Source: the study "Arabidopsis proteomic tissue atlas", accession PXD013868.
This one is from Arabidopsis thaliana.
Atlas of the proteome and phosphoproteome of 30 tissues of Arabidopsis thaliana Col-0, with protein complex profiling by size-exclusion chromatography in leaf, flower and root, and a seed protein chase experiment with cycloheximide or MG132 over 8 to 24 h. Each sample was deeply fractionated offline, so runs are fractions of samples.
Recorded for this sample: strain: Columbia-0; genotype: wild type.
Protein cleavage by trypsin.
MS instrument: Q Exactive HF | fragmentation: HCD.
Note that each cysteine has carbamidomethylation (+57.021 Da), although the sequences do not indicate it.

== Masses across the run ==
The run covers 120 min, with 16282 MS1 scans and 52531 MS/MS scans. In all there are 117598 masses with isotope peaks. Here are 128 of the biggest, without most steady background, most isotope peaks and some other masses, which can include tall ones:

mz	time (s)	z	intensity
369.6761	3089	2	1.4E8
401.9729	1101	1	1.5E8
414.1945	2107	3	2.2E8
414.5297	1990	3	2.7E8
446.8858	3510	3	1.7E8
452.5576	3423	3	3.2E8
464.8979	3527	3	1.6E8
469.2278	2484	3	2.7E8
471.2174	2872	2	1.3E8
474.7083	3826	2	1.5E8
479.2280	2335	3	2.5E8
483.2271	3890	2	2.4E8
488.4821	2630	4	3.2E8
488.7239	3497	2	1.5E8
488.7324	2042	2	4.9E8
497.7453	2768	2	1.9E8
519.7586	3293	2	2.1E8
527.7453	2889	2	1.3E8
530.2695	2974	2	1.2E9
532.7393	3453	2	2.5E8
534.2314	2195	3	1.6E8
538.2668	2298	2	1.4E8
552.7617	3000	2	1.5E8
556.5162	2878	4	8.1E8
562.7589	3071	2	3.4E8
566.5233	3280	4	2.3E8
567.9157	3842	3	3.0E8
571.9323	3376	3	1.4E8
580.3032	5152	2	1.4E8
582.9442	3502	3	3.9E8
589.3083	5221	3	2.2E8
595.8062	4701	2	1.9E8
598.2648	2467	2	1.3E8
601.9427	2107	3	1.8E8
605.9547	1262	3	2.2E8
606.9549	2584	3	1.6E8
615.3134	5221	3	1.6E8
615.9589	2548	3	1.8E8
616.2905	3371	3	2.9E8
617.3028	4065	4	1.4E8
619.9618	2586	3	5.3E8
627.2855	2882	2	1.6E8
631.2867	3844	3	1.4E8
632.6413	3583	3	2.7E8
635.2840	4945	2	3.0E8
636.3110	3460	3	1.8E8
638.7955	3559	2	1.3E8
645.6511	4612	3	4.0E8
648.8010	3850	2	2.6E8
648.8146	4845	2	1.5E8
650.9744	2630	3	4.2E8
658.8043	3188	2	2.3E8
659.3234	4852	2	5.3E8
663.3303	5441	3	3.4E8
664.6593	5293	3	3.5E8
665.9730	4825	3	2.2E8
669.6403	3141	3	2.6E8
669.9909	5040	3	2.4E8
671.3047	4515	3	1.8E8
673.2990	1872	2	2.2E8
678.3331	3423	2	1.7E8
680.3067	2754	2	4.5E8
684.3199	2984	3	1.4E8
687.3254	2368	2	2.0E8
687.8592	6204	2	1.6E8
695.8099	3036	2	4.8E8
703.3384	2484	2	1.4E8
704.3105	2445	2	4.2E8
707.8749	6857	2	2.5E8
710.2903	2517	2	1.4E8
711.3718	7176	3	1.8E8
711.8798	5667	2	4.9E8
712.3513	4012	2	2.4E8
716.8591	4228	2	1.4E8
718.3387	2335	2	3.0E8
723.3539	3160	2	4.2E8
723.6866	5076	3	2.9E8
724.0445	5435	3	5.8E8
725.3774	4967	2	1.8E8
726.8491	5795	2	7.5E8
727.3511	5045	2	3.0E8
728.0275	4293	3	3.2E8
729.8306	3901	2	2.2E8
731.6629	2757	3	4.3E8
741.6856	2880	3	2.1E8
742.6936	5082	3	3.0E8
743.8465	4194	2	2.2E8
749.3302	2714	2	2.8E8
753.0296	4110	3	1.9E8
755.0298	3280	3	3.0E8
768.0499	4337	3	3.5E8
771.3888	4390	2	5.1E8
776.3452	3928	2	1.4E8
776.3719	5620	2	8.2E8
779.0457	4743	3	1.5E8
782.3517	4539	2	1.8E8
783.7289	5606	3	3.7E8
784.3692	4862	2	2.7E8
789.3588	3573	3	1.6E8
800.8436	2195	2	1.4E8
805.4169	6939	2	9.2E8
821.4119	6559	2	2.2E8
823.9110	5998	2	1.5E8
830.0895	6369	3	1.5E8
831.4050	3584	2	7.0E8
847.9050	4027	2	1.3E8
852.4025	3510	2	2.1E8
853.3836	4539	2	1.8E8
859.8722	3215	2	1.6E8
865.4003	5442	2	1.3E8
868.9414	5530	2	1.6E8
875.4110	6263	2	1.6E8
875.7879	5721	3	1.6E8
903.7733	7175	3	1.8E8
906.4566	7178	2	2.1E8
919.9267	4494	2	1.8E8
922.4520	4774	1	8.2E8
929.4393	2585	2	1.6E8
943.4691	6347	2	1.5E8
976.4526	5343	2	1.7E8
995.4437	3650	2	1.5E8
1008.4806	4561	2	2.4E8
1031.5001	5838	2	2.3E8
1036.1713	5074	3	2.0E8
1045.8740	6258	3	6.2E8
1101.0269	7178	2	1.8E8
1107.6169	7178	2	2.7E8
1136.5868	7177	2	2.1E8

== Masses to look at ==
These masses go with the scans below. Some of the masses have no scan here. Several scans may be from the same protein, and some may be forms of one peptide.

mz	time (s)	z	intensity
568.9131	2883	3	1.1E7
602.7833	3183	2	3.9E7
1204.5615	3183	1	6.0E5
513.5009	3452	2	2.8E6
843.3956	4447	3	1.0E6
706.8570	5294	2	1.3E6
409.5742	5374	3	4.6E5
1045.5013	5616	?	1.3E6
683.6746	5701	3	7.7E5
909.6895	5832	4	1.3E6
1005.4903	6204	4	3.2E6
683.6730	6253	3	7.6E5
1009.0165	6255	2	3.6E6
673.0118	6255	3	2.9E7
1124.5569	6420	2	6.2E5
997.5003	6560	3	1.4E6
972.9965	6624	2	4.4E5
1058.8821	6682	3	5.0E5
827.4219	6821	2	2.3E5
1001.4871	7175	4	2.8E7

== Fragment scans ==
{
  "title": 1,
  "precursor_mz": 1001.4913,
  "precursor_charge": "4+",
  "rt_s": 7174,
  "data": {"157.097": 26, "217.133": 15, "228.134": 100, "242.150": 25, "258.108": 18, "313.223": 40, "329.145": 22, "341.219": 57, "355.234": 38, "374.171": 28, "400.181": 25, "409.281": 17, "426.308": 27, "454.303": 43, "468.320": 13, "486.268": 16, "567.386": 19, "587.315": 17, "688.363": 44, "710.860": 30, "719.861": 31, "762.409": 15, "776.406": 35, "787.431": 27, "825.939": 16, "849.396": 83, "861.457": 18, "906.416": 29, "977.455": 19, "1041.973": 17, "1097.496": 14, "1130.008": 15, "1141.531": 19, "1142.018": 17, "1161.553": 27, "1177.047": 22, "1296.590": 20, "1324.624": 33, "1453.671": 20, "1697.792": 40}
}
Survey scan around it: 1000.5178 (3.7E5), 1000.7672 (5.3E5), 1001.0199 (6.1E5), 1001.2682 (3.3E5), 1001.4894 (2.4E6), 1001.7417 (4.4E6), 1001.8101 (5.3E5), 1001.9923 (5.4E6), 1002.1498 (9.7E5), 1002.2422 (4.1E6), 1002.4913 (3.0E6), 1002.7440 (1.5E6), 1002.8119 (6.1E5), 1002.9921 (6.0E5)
Matched peaks: 486.268 [y4] | 587.315 [y5] | 688.363 [y6] | 787.431 [y7] | 1161.553 [y10] | 1324.624 [y11] | 1453.671 [y12] | 1697.792 [y14] | 849.396 [y14++] | 906.416 [y15++] | 977.455 [y17++] | 1041.973 [y18++] | 1141.531 [y20++] | 1177.047 [y21++] | 157.097 [b2] | 228.134 [b3] | 341.219 [b4] | 454.303 [b5] | 567.386 [b6] | 719.861 [b14++] | 776.406 [b15++] | 825.939 [b16++] | 861.457 [b17++] | 1097.496 [y19-NH3++] | 710.860 [b14-H2O++] | 313.223 [a4] | 426.308 [a5] | 242.150 [internal GAL] | 258.108 [internal QE] | 329.145 [internal AQE] | 355.234 [internal GALL] | 374.171 [internal PFE] | 400.181 [internal AAQE]
Peptide call: VGALLLCDMAHISGLVAAQEAANPFEYCDVVTTTTHK
Certainty: 99%
Runners-up: none close
Protein: Serine hydroxymethyltransferase 4 (SHM4, O23254)

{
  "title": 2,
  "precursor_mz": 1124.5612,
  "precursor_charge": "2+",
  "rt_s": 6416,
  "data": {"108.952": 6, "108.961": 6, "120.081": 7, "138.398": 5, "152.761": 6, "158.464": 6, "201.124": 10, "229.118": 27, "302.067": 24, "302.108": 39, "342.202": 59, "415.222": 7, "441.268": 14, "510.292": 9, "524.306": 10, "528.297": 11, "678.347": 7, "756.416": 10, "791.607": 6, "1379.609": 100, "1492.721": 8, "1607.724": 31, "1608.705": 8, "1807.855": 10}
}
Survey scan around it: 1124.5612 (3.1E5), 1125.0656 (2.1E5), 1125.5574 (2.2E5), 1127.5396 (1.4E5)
Matched peaks: 678.347 [y6] | 1379.609 [y12] | 1492.721 [y13] | 1607.724 [y14] | 1807.855 [y16] | 229.118 [b2] | 342.202 [b3] | 441.268 [b4] | 528.297 [b5] | 756.416 [b7] | 510.292 [b5-H2O] | 201.124 [a2] | 415.222 [internal VSID]
Peptide call: DLIVSIDLPEEMSQSSLESR
Certainty: 90%
Runners-up: none close
Protein: Trans-Golgi network-localized SYP41-interacting protein 1 (TNO1, F4I9A2)

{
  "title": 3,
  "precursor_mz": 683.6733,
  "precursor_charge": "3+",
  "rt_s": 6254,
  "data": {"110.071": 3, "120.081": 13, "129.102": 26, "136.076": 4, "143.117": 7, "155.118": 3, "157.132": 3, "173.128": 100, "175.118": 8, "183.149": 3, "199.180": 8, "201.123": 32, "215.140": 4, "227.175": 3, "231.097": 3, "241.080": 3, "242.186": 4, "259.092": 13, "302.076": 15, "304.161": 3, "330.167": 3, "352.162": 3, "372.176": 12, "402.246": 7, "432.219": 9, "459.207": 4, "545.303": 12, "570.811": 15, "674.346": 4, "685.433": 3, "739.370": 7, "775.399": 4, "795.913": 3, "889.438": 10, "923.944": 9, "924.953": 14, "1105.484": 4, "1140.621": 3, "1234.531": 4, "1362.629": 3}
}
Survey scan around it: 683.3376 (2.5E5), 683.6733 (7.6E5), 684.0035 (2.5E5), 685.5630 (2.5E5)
Matched peaks: 175.118 [y1] | 304.161 [y2] | 432.219 [y3] | 545.303 [y4] | 674.346 [y5] | 775.399 [y6] | 889.438 [y7] | 739.370 [y11++] | 795.913 [y12++] | 924.953 [y14++] | 201.123 [b2] | 330.167 [b3] | 459.207 [b4] | 173.128 [a2] | 199.180 [internal II-CO] | 227.175 [internal II] | 231.097 [internal TE] | 241.080 [internal EE-H2O] | 242.186 [internal IK] | 259.092 [internal EE] | 372.176 [internal EEI]
Peptide call: TVEEIIKEW[+31.9898]NTELQER
Certainty: 85%
Runners-up: none close
Protein: Nuclear pore complex protein NUP62 (NUP62, Q8L7F7)

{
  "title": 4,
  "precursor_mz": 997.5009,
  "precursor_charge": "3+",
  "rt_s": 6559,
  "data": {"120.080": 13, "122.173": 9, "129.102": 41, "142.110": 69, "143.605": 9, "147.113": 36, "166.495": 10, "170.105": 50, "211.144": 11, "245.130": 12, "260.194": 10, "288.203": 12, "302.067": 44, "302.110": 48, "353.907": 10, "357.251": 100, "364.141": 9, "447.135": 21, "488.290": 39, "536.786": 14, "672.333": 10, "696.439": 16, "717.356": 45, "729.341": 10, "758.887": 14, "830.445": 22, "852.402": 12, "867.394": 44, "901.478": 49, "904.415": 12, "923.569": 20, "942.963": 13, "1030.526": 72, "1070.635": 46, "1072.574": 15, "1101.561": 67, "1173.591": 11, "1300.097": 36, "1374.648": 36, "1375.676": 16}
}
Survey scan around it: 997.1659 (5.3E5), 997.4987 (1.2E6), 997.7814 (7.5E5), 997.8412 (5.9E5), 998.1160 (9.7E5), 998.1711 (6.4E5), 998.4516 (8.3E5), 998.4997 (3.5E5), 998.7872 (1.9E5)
Matched peaks: 147.113 [y1] | 260.194 [y2] | 357.251 [y3] | 488.290 [y4] | 717.356 [y6] | 830.445 [y7] | 901.478 [y8] | 1030.526 [y9] | 1101.561 [y10] | 1374.648 [y13] | 852.402 [y16++] | 696.439 [b6] | 923.569 [b8] | 1070.635 [b9] | 758.887 [b13++] | 129.102 [y1-H2O] | 211.144 [b2-NH3] | 447.135 [internal SEDD] | 120.080 [imm(F)]
Peptide call: KVLNQLNLFSEDDVDSAAEALNDMPIK isolated at M+1
Certainty: 99%
Runners-up: none close
Protein: Vesicle-fusing ATPase (NSF, Q9M0Y8)

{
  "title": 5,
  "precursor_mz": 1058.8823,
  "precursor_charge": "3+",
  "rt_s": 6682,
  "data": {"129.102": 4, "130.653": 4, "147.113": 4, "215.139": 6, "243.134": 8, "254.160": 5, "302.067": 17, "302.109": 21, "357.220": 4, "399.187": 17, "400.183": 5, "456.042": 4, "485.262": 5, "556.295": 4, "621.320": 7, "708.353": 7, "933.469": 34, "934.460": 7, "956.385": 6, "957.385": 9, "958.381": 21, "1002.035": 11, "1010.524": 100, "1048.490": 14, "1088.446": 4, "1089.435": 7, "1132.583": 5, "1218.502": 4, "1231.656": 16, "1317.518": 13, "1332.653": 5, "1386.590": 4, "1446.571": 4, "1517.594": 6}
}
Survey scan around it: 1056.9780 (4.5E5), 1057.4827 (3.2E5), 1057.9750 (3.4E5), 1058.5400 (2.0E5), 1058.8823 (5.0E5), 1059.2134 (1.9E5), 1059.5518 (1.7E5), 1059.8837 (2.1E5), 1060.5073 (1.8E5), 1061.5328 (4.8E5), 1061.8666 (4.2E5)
Matched peaks: 147.113 [y1] | 621.320 [y5] | 708.353 [y6] | 933.469 [y8] | 1048.490 [y9] | 1332.653 [y12] | 215.139 [b2] | 1132.583 [b10] | 1231.656 [b11] | 129.102 [y1-H2O] | 399.187 [internal PSVD] | 400.183 [internal NGLD]
Peptide call: TLFDKIN[+0.9840]GIEVPSVDLVNGLDPQSPYDVK isolated at M+1
Certainty: 90%
Runners-up: none close
Protein: Trans-Golgi network-localized SYP41-interacting protein 1 (TNO1, F4I9A2)

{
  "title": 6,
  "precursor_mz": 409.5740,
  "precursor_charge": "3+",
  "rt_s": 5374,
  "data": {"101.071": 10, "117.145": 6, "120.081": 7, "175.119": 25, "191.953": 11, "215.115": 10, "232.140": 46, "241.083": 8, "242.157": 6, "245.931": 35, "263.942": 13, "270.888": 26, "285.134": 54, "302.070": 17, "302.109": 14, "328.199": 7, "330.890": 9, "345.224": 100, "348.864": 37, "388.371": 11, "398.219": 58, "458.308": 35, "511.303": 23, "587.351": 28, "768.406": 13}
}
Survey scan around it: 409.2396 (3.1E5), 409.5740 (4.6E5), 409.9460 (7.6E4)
Matched peaks: 175.119 [y1] | 232.140 [y2] | 345.224 [y3] | 458.308 [y4] | 587.351 [y5] | 285.134 [b2] | 398.219 [b3] | 511.303 [b4] | 768.406 [b6] | 215.115 [y2-NH3] | 328.199 [y3-NH3] | 101.071 [imm(Q)] | 120.081 [imm(F)]
Peptide call: FHIIQELLGR isolated at M+1
Certainty: 99%
Runners-up: none close
Protein: HAD-superfamily hydrolase, subfamily IG, 5'-nucleotidase (At2g23890, A0A178VR03)

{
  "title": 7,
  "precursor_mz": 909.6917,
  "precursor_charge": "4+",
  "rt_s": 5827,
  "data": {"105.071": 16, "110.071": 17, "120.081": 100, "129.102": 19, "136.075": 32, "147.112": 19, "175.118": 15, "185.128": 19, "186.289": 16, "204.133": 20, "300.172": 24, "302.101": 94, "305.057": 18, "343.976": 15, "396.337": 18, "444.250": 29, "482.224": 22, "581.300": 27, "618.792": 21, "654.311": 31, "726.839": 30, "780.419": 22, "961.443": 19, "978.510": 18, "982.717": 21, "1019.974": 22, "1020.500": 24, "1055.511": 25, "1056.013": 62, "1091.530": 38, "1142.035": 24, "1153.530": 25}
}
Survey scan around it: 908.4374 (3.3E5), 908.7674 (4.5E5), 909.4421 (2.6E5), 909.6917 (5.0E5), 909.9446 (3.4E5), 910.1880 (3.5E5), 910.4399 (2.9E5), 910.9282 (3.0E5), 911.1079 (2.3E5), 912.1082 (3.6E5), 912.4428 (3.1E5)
Matched peaks: 147.112 [y1] | 204.133 [y2] | 482.224 [y4] | 581.300 [y5] | 1019.974 [y19++] | 1055.511 [y20++] | 780.419 [b7] | 978.510 [b9] | 618.792 [b11++] | 654.311 [b12++] | 129.102 [y1-H2O] | 185.128 [internal AL] | 110.071 [imm(H)] | 120.081 [imm(F)] | 136.075 [imm(Y)] | 1056.013 [y20++ isotope]
Peptide call: TSLPHMLPTEEAFAAGCSALGIDNKDEVVVYDGK isolated at M+1
Certainty: 85%
Runners-up: none close
Protein: Thiosulfate/3-mercaptopyruvate sulfurtransferase 1, mitochondrial (STR1, O64530)

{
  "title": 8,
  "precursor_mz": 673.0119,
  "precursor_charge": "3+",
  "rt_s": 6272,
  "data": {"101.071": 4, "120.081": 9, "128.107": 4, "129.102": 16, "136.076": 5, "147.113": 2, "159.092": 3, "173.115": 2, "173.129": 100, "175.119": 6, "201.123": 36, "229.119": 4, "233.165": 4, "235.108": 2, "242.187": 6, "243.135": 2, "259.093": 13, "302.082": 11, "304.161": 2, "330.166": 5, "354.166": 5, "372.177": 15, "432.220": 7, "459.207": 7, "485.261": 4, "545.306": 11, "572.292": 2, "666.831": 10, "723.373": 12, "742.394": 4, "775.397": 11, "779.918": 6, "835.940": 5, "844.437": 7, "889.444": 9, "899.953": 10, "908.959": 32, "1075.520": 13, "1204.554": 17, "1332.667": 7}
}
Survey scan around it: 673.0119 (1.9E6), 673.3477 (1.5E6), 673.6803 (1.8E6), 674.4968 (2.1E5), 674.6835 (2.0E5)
Relative to scan 3, the neutral mass is about 31.98 Da lighter. Shared peaks include that scan's b3, b4, y1, y2, y3, y4, y6 and y7. Moved by the same mass, divided by the ion's charge: scan 3's y11++ to 723.373, y12++ to 779.918, y14++ to 908.959.
Matched peaks: 175.119 [y1] | 304.161 [y2] | 432.220 [y3] | 545.306 [y4] | 775.397 [y6] | 889.444 [y7] | 1075.520 [y8] | 1204.554 [y9] | 1332.667 [y10] | 666.831 [y10++] | 723.373 [y11++] | 779.918 [y12++] | 844.437 [y13++] | 908.959 [y14++] | 201.123 [b2] | 330.166 [b3] | 459.207 [b4] | 572.292 [b5] | 899.953 [y14-H2O++] | 173.129 [a2] | 229.119 [internal VE] | 242.187 [internal IK] | 243.135 [internal EI] | 259.093 [internal EE] | 354.166 [internal EEI-H2O] | 372.177 [internal EEI] | 485.261 [internal EEII] | 101.071 [imm(Q)] | 159.092 [imm(W)]
Peptide call: TVEEIIKEWNTELQER
Certainty: 99%
Runners-up: none close
Protein: Nuclear pore complex protein NUP62 (NUP62, Q8L7F7)

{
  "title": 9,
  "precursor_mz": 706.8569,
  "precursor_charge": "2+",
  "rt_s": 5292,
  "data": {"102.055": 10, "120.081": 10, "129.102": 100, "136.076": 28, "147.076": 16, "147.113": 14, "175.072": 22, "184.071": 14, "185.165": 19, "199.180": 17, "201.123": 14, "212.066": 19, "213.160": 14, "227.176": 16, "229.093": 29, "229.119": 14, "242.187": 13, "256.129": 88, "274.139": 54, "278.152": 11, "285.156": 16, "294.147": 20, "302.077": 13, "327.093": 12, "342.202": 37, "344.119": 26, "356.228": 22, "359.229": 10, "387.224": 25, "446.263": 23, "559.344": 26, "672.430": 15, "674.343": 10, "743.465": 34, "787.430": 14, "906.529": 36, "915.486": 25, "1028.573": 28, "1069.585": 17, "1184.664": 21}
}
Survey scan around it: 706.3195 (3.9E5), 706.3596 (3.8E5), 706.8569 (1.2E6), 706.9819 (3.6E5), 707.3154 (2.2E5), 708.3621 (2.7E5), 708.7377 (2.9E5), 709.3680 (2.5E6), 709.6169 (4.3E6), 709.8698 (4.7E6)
Matched peaks: 147.113 [y1] | 446.263 [y4] | 559.344 [y5] | 672.430 [y6] | 743.465 [y7] | 906.529 [y8] | 1069.585 [y9] | 229.093 [b2] | 344.119 [b3] | 129.102 [y1-H2O] | 212.066 [b2-NH3] | 327.093 [b3-NH3] | 102.055 [imm(E)] | 136.076 [imm(Y)]
Peptide call: NNDYYAILGLEK
Certainty: 99%
Runners-up: none close
Protein: Chaperone protein dnaJ 49 (ATJ49, Q9FH28)

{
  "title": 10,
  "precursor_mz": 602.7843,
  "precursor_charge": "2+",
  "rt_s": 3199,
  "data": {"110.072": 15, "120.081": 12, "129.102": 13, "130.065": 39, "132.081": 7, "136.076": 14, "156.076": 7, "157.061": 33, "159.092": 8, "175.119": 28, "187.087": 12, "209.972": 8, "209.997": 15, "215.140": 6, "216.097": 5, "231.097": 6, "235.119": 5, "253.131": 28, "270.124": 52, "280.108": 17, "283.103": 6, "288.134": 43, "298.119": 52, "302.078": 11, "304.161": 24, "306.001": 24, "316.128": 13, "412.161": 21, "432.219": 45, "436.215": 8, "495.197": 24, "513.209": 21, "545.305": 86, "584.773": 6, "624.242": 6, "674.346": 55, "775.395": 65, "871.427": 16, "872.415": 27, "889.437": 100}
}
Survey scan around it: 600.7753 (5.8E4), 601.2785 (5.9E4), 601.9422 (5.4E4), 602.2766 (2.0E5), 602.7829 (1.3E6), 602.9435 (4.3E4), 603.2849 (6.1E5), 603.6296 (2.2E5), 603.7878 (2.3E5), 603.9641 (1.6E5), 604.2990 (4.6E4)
Compared with scan 8, this peptide measures about 812.46 Da lighter. The peaks in common include scan 8's y1, y2, y3, y4, y6 and y7.
Matched peaks: 175.119 [y1] | 304.161 [y2] | 432.219 [y3] | 545.305 [y4] | 674.346 [y5] | 775.395 [y6] | 889.437 [y7] | 316.128 [b2] | 871.427 [y7-H2O] | 872.415 [y7-NH3] | 436.215 [y7-H2O++] | 298.119 [b2-H2O] | 412.161 [b3-H2O] | 513.209 [b4-H2O] | 288.134 [a2] | 216.097 [internal NT] | 231.097 [internal TE] | 159.092 [imm(W)]
Peptide call: EWNTELQER
Certainty: 99%
Runners-up: none close
Protein: Nuclear pore complex protein NUP62 (NUP62, Q8L7F7)

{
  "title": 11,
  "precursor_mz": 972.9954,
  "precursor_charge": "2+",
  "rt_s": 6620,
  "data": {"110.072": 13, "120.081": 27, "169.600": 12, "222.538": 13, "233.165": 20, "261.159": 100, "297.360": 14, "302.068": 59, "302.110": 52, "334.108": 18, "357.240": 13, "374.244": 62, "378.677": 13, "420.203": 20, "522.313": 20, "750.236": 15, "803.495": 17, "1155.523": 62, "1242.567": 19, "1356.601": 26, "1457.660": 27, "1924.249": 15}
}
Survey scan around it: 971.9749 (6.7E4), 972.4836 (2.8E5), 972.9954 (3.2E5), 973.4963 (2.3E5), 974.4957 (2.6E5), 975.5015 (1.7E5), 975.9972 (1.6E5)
Matched peaks: 420.203 [y4] | 1155.523 [y10] | 1242.567 [y11] | 1356.601 [y12] | 1457.660 [y13] | 261.159 [b2] | 374.244 [b3] | 233.165 [a2] | 120.081 [imm(F)]
Peptide call: LFLLTNSPYNFVDGGMR isolated at M+1
Certainty: 90%
Runners-up: none close
Protein: HAD-superfamily hydrolase, subfamily IG, 5'-nucleotidase (At2g23890, A0A178VR03)

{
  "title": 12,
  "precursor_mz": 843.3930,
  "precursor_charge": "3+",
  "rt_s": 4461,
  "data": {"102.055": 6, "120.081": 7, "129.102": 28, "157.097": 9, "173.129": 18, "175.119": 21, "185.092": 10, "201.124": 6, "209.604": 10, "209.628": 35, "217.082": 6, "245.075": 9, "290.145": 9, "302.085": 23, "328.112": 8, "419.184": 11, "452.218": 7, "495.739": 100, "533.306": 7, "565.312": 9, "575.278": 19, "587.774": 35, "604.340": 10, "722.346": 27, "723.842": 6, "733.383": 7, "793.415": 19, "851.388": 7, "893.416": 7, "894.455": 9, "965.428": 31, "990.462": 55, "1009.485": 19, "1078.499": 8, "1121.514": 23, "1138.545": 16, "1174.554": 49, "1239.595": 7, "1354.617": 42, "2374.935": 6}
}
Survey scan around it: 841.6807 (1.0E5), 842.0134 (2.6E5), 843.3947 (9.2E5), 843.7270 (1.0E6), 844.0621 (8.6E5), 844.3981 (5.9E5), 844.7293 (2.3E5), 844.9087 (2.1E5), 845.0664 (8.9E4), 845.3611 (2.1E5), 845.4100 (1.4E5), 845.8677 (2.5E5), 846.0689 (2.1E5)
Matched peaks: 175.119 [y1] | 533.306 [y5] | 604.340 [y6] | 733.383 [y7] | 893.416 [y8] | 990.462 [y9] | 495.739 [y9++] | 1174.554 [y11] | 587.774 [y11++] | 452.218 [b4] | 565.312 [b5] | 793.415 [b7] | 894.455 [b8] | 1009.485 [b9] | 1138.545 [b10] | 1239.595 [b11] | 1354.617 [b12] | 1121.514 [b10-NH3] | 157.097 [internal PS-CO] | 173.129 [internal SL-CO] | 185.092 [internal PS] | 201.124 [internal SL] | 217.082 [internal TD] | 245.075 [internal DE] | 102.055 [imm(E)]
Peptide call: NSLHLDITDETDPSPCEATSGLR
Certainty: 99%
Runners-up: none close
Protein: Nuclear intron maturase 4, mitochondrial (NMAT4, Q9CA78)

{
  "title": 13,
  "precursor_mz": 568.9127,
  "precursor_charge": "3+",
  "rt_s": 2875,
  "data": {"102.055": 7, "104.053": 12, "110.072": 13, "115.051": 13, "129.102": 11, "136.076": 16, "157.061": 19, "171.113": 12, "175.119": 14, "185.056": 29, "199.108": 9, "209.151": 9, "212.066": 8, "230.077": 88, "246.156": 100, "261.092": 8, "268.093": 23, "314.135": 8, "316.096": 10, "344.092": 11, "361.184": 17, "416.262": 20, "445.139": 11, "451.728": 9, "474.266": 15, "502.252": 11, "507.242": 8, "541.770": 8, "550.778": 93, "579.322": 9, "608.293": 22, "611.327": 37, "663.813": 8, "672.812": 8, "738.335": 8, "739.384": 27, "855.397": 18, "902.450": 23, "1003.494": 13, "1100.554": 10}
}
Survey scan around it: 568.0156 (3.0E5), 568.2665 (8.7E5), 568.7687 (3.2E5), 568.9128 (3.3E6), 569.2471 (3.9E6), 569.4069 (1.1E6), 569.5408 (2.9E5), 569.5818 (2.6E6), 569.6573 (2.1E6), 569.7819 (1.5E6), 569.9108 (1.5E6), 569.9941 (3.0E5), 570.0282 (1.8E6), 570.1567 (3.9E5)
Matched peaks: 175.119 [y1] | 246.156 [y2] | 361.184 [y3] | 474.266 [y4] | 611.327 [y5] | 739.384 [y6] | 902.450 [y7] | 451.728 [y7++] | 1003.494 [y8] | 502.252 [y8++] | 1100.554 [y9] | 550.778 [y9++] | 608.293 [y10++] | 672.812 [y11++] | 738.335 [y12++] | 230.077 [b2] | 541.770 [y9-H2O++] | 663.813 [y11-H2O++] | 212.066 [b2-H2O] | 344.092 [b3-NH3] | 171.113 [internal PT-CO] | 199.108 [internal PT] | 261.092 [internal ME] | 314.135 [internal DPT] | 102.055 [imm(E)] | 104.053 [imm(M)] | 110.072 [imm(H)] | 136.076 [imm(Y)]
Peptide call: NN[+0.9840]MEDPTYQHIDAR
Certainty: 60%
Runners-up: N[+0.9840]NMEDPTYQHIDAR (prob. 40%)
Protein: Thiosulfate/3-mercaptopyruvate sulfurtransferase 1, mitochondrial (STR1, O64530)

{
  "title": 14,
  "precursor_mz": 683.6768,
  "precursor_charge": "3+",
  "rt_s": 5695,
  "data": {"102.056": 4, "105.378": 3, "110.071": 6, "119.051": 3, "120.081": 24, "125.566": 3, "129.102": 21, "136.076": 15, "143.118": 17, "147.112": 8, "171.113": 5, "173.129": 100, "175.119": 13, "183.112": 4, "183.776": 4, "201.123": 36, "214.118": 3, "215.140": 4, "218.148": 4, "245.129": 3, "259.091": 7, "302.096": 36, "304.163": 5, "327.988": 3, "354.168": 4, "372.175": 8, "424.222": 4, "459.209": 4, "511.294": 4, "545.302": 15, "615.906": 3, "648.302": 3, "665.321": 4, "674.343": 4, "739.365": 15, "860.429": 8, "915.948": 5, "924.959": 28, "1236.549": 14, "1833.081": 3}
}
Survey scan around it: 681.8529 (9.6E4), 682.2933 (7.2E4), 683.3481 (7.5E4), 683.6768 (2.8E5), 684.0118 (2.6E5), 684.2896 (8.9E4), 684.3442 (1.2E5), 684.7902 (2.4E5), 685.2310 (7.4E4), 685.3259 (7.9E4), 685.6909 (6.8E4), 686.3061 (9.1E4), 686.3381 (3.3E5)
The same precursor as scan 3, but 9 min earlier. The peaks in common include that scan's b2, b4, y1, y2, y4, y5, y11++ and y14++.
Matched peaks: 175.119 [y1] | 304.163 [y2] | 545.302 [y4] | 674.343 [y5] | 1236.549 [y9] | 739.365 [y11++] | 860.429 [y13++] | 924.959 [y14++] | 201.123 [b2] | 459.209 [b4] | 915.948 [y14-H2O++] | 183.112 [b2-H2O] | 173.129 [a2] | 259.091 [internal EE] | 354.168 [internal EEI-H2O] | 372.175 [internal EEI] | 102.056 [imm(E)]
Peptide call: TVEEIIKEW[+31.9898]NTELQER
Certainty: 85%
Runners-up: none close
Protein: Nuclear pore complex protein NUP62 (NUP62, Q8L7F7)

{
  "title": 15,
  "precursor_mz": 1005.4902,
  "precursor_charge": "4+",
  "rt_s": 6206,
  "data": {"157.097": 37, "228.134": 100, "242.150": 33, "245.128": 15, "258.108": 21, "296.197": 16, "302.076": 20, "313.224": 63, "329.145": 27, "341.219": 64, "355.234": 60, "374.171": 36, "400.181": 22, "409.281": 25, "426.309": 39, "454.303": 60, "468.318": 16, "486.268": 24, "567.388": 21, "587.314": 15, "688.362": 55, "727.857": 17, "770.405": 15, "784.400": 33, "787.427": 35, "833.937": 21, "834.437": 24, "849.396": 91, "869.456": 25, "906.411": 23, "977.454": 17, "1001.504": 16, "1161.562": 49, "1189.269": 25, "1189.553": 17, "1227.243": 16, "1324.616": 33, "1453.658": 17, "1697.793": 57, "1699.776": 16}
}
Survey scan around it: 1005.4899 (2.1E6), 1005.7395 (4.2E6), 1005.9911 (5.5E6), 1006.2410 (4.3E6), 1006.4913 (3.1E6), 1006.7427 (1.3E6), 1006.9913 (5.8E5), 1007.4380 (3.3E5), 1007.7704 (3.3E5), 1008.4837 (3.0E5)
Against scan 1, this peptide measures about 16.00 Da heavier. The peaks in common include scan 1's y7, y10, y11, y12, y14, y14++, y15++ and y17++. Shifted by that mass, divided by the ion's charge: that scan's b14++ to 727.857, b15++ to 784.400, b16++ to 833.937, b17++ to 869.456.
Matched peaks: 486.268 [y4] | 587.314 [y5] | 688.362 [y6] | 787.427 [y7] | 1161.562 [y10] | 1324.616 [y11] | 1453.658 [y12] | 1697.793 [y14] | 849.396 [y14++] | 906.411 [y15++] | 977.454 [y17++] | 157.097 [b2] | 228.134 [b3] | 341.219 [b4] | 454.303 [b5] | 567.388 [b6] | 727.857 [b14++] | 784.400 [b15++] | 833.937 [b16++] | 869.456 [b17++] | 770.405 [y7-NH3] | 313.224 [a4] | 426.309 [a5] | 242.150 [internal GAL] | 245.128 [internal PF] | 258.108 [internal QE] | 329.145 [internal AQE] | 355.234 [internal GALL] | 374.171 [internal PFE] | 400.181 [internal AAQE] | 834.437 [b16++ isotope]
Peptide call: VGALLLCDM[+15.9949]AHISGLVAAQEAANPFEYCDVVTTTTHK
Certainty: 99%
Runners-up: none close
Protein: Serine hydroxymethyltransferase 4 (SHM4, O23254)

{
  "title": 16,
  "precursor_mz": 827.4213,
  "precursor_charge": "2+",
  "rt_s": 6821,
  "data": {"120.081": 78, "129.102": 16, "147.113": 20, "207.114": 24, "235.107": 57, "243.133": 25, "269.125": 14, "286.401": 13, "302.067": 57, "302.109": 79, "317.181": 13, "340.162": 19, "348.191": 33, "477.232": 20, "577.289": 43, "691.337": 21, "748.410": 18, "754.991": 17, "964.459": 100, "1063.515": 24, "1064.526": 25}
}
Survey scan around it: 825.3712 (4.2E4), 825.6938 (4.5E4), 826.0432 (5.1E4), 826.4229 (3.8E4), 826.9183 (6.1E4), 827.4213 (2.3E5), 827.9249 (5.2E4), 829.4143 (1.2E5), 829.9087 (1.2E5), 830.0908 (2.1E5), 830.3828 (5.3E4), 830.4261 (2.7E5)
Matched peaks: 147.113 [y1] | 577.289 [y5] | 691.337 [y6] | 964.459 [y8] | 1063.515 [y9] | 235.107 [b2] | 348.191 [b3] | 477.232 [b4] | 129.102 [y1-H2O] | 207.114 [a2] | 243.133 [internal LE] | 120.081 [imm(F)] | 1064.526 [y9 isotope]
Peptide call: SFLELVSWNPDFAK isolated at M+1
Certainty: 99%
Runners-up: none close
Protein: PORR domain-containing protein (Q8L9L1)

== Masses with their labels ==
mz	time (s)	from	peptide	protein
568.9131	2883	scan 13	NN[+0.9840]MEDPTYQHIDAR (site uncertain)	STR1
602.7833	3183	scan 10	EWNTELQER	NUP62
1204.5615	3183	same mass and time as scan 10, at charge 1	EWNTELQER	NUP62
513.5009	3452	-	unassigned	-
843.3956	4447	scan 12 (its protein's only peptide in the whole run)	NSLHLDITDETDPSPCEATSGLR	NMAT4 (rests on one peptide)
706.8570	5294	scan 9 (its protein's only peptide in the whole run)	NNDYYAILGLEK	ATJ49 (rests on one peptide)
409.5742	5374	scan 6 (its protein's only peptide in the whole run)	FHIIQELLGR isolated at M+1	HAD-superfamily hydrolase, subfamily IG, 5'-nucleotidase (A0A178VR03) (rests on one peptide)
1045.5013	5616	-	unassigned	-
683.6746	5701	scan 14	TVEEIIKEW[+31.9898]NTELQER	NUP62
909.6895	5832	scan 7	TSLPHMLPTEEAFAAGCSALGIDNKDEVVVYDGK isolated at M+1	STR1
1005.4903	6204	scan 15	VGALLLCDM[+15.9949]AHISGLVAAQEAANPFEYCDVVTTTTHK	SHM4
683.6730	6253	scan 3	TVEEIIKEW[+31.9898]NTELQER	NUP62
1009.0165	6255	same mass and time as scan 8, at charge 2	TVEEIIKEWNTELQER	NUP62
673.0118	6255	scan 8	TVEEIIKEWNTELQER	NUP62
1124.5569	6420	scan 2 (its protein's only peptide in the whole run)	DLIVSIDLPEEMSQSSLESR	TNO1 (rests on one peptide)
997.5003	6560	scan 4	KVLNQLNLFSEDDVDSAAEALNDMPIK isolated at M+1	NSF
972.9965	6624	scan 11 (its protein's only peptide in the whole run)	LFLLTNSPYNFVDGGMR isolated at M+1	HAD-superfamily hydrolase, subfamily IG, 5'-nucleotidase (A0A178VR03) (rests on one peptide)
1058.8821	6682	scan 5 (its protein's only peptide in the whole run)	TLFDKIN[+0.9840]GIEVPSVDLVNGLDPQSPYDVK isolated at M+1	TNO1 (rests on one peptide)
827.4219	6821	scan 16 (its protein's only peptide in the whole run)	SFLELVSWNPDFAK isolated at M+1	PORR domain-containing protein (Q8L9L1) (rests on one peptide)
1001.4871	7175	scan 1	VGALLLCDMAHISGLVAAQEAANPFEYCDVVTTTTHK	SHM4

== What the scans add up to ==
- Scans 2 and 5: 2 peptides of Trans-Golgi network-localized SYP41-interacting protein 1 (TNO1, F4I9A2). These scans cover residues 515-534 and 1454-1482 of its 1767 residues.
- Scans 3, 8, 10 and 14: 2 peptides of Nuclear pore complex protein NUP62 (NUP62, Q8L7F7). These scans cover residues 542-557 of its 739 residues.
- Scans 6 and 11: 2 peptides of HAD-superfamily hydrolase, subfamily IG, 5'-nucleotidase (At2g23890, A0A178VR03). These scans cover residues 324-340 and 466-475 of its 578 residues.
- Scans 7 and 13: 2 peptides of Thiosulfate/3-mercaptopyruvate sulfurtransferase 1, mitochondrial (STR1, O64530). These scans cover residues 136-169 and 256-269 of its 379 residues.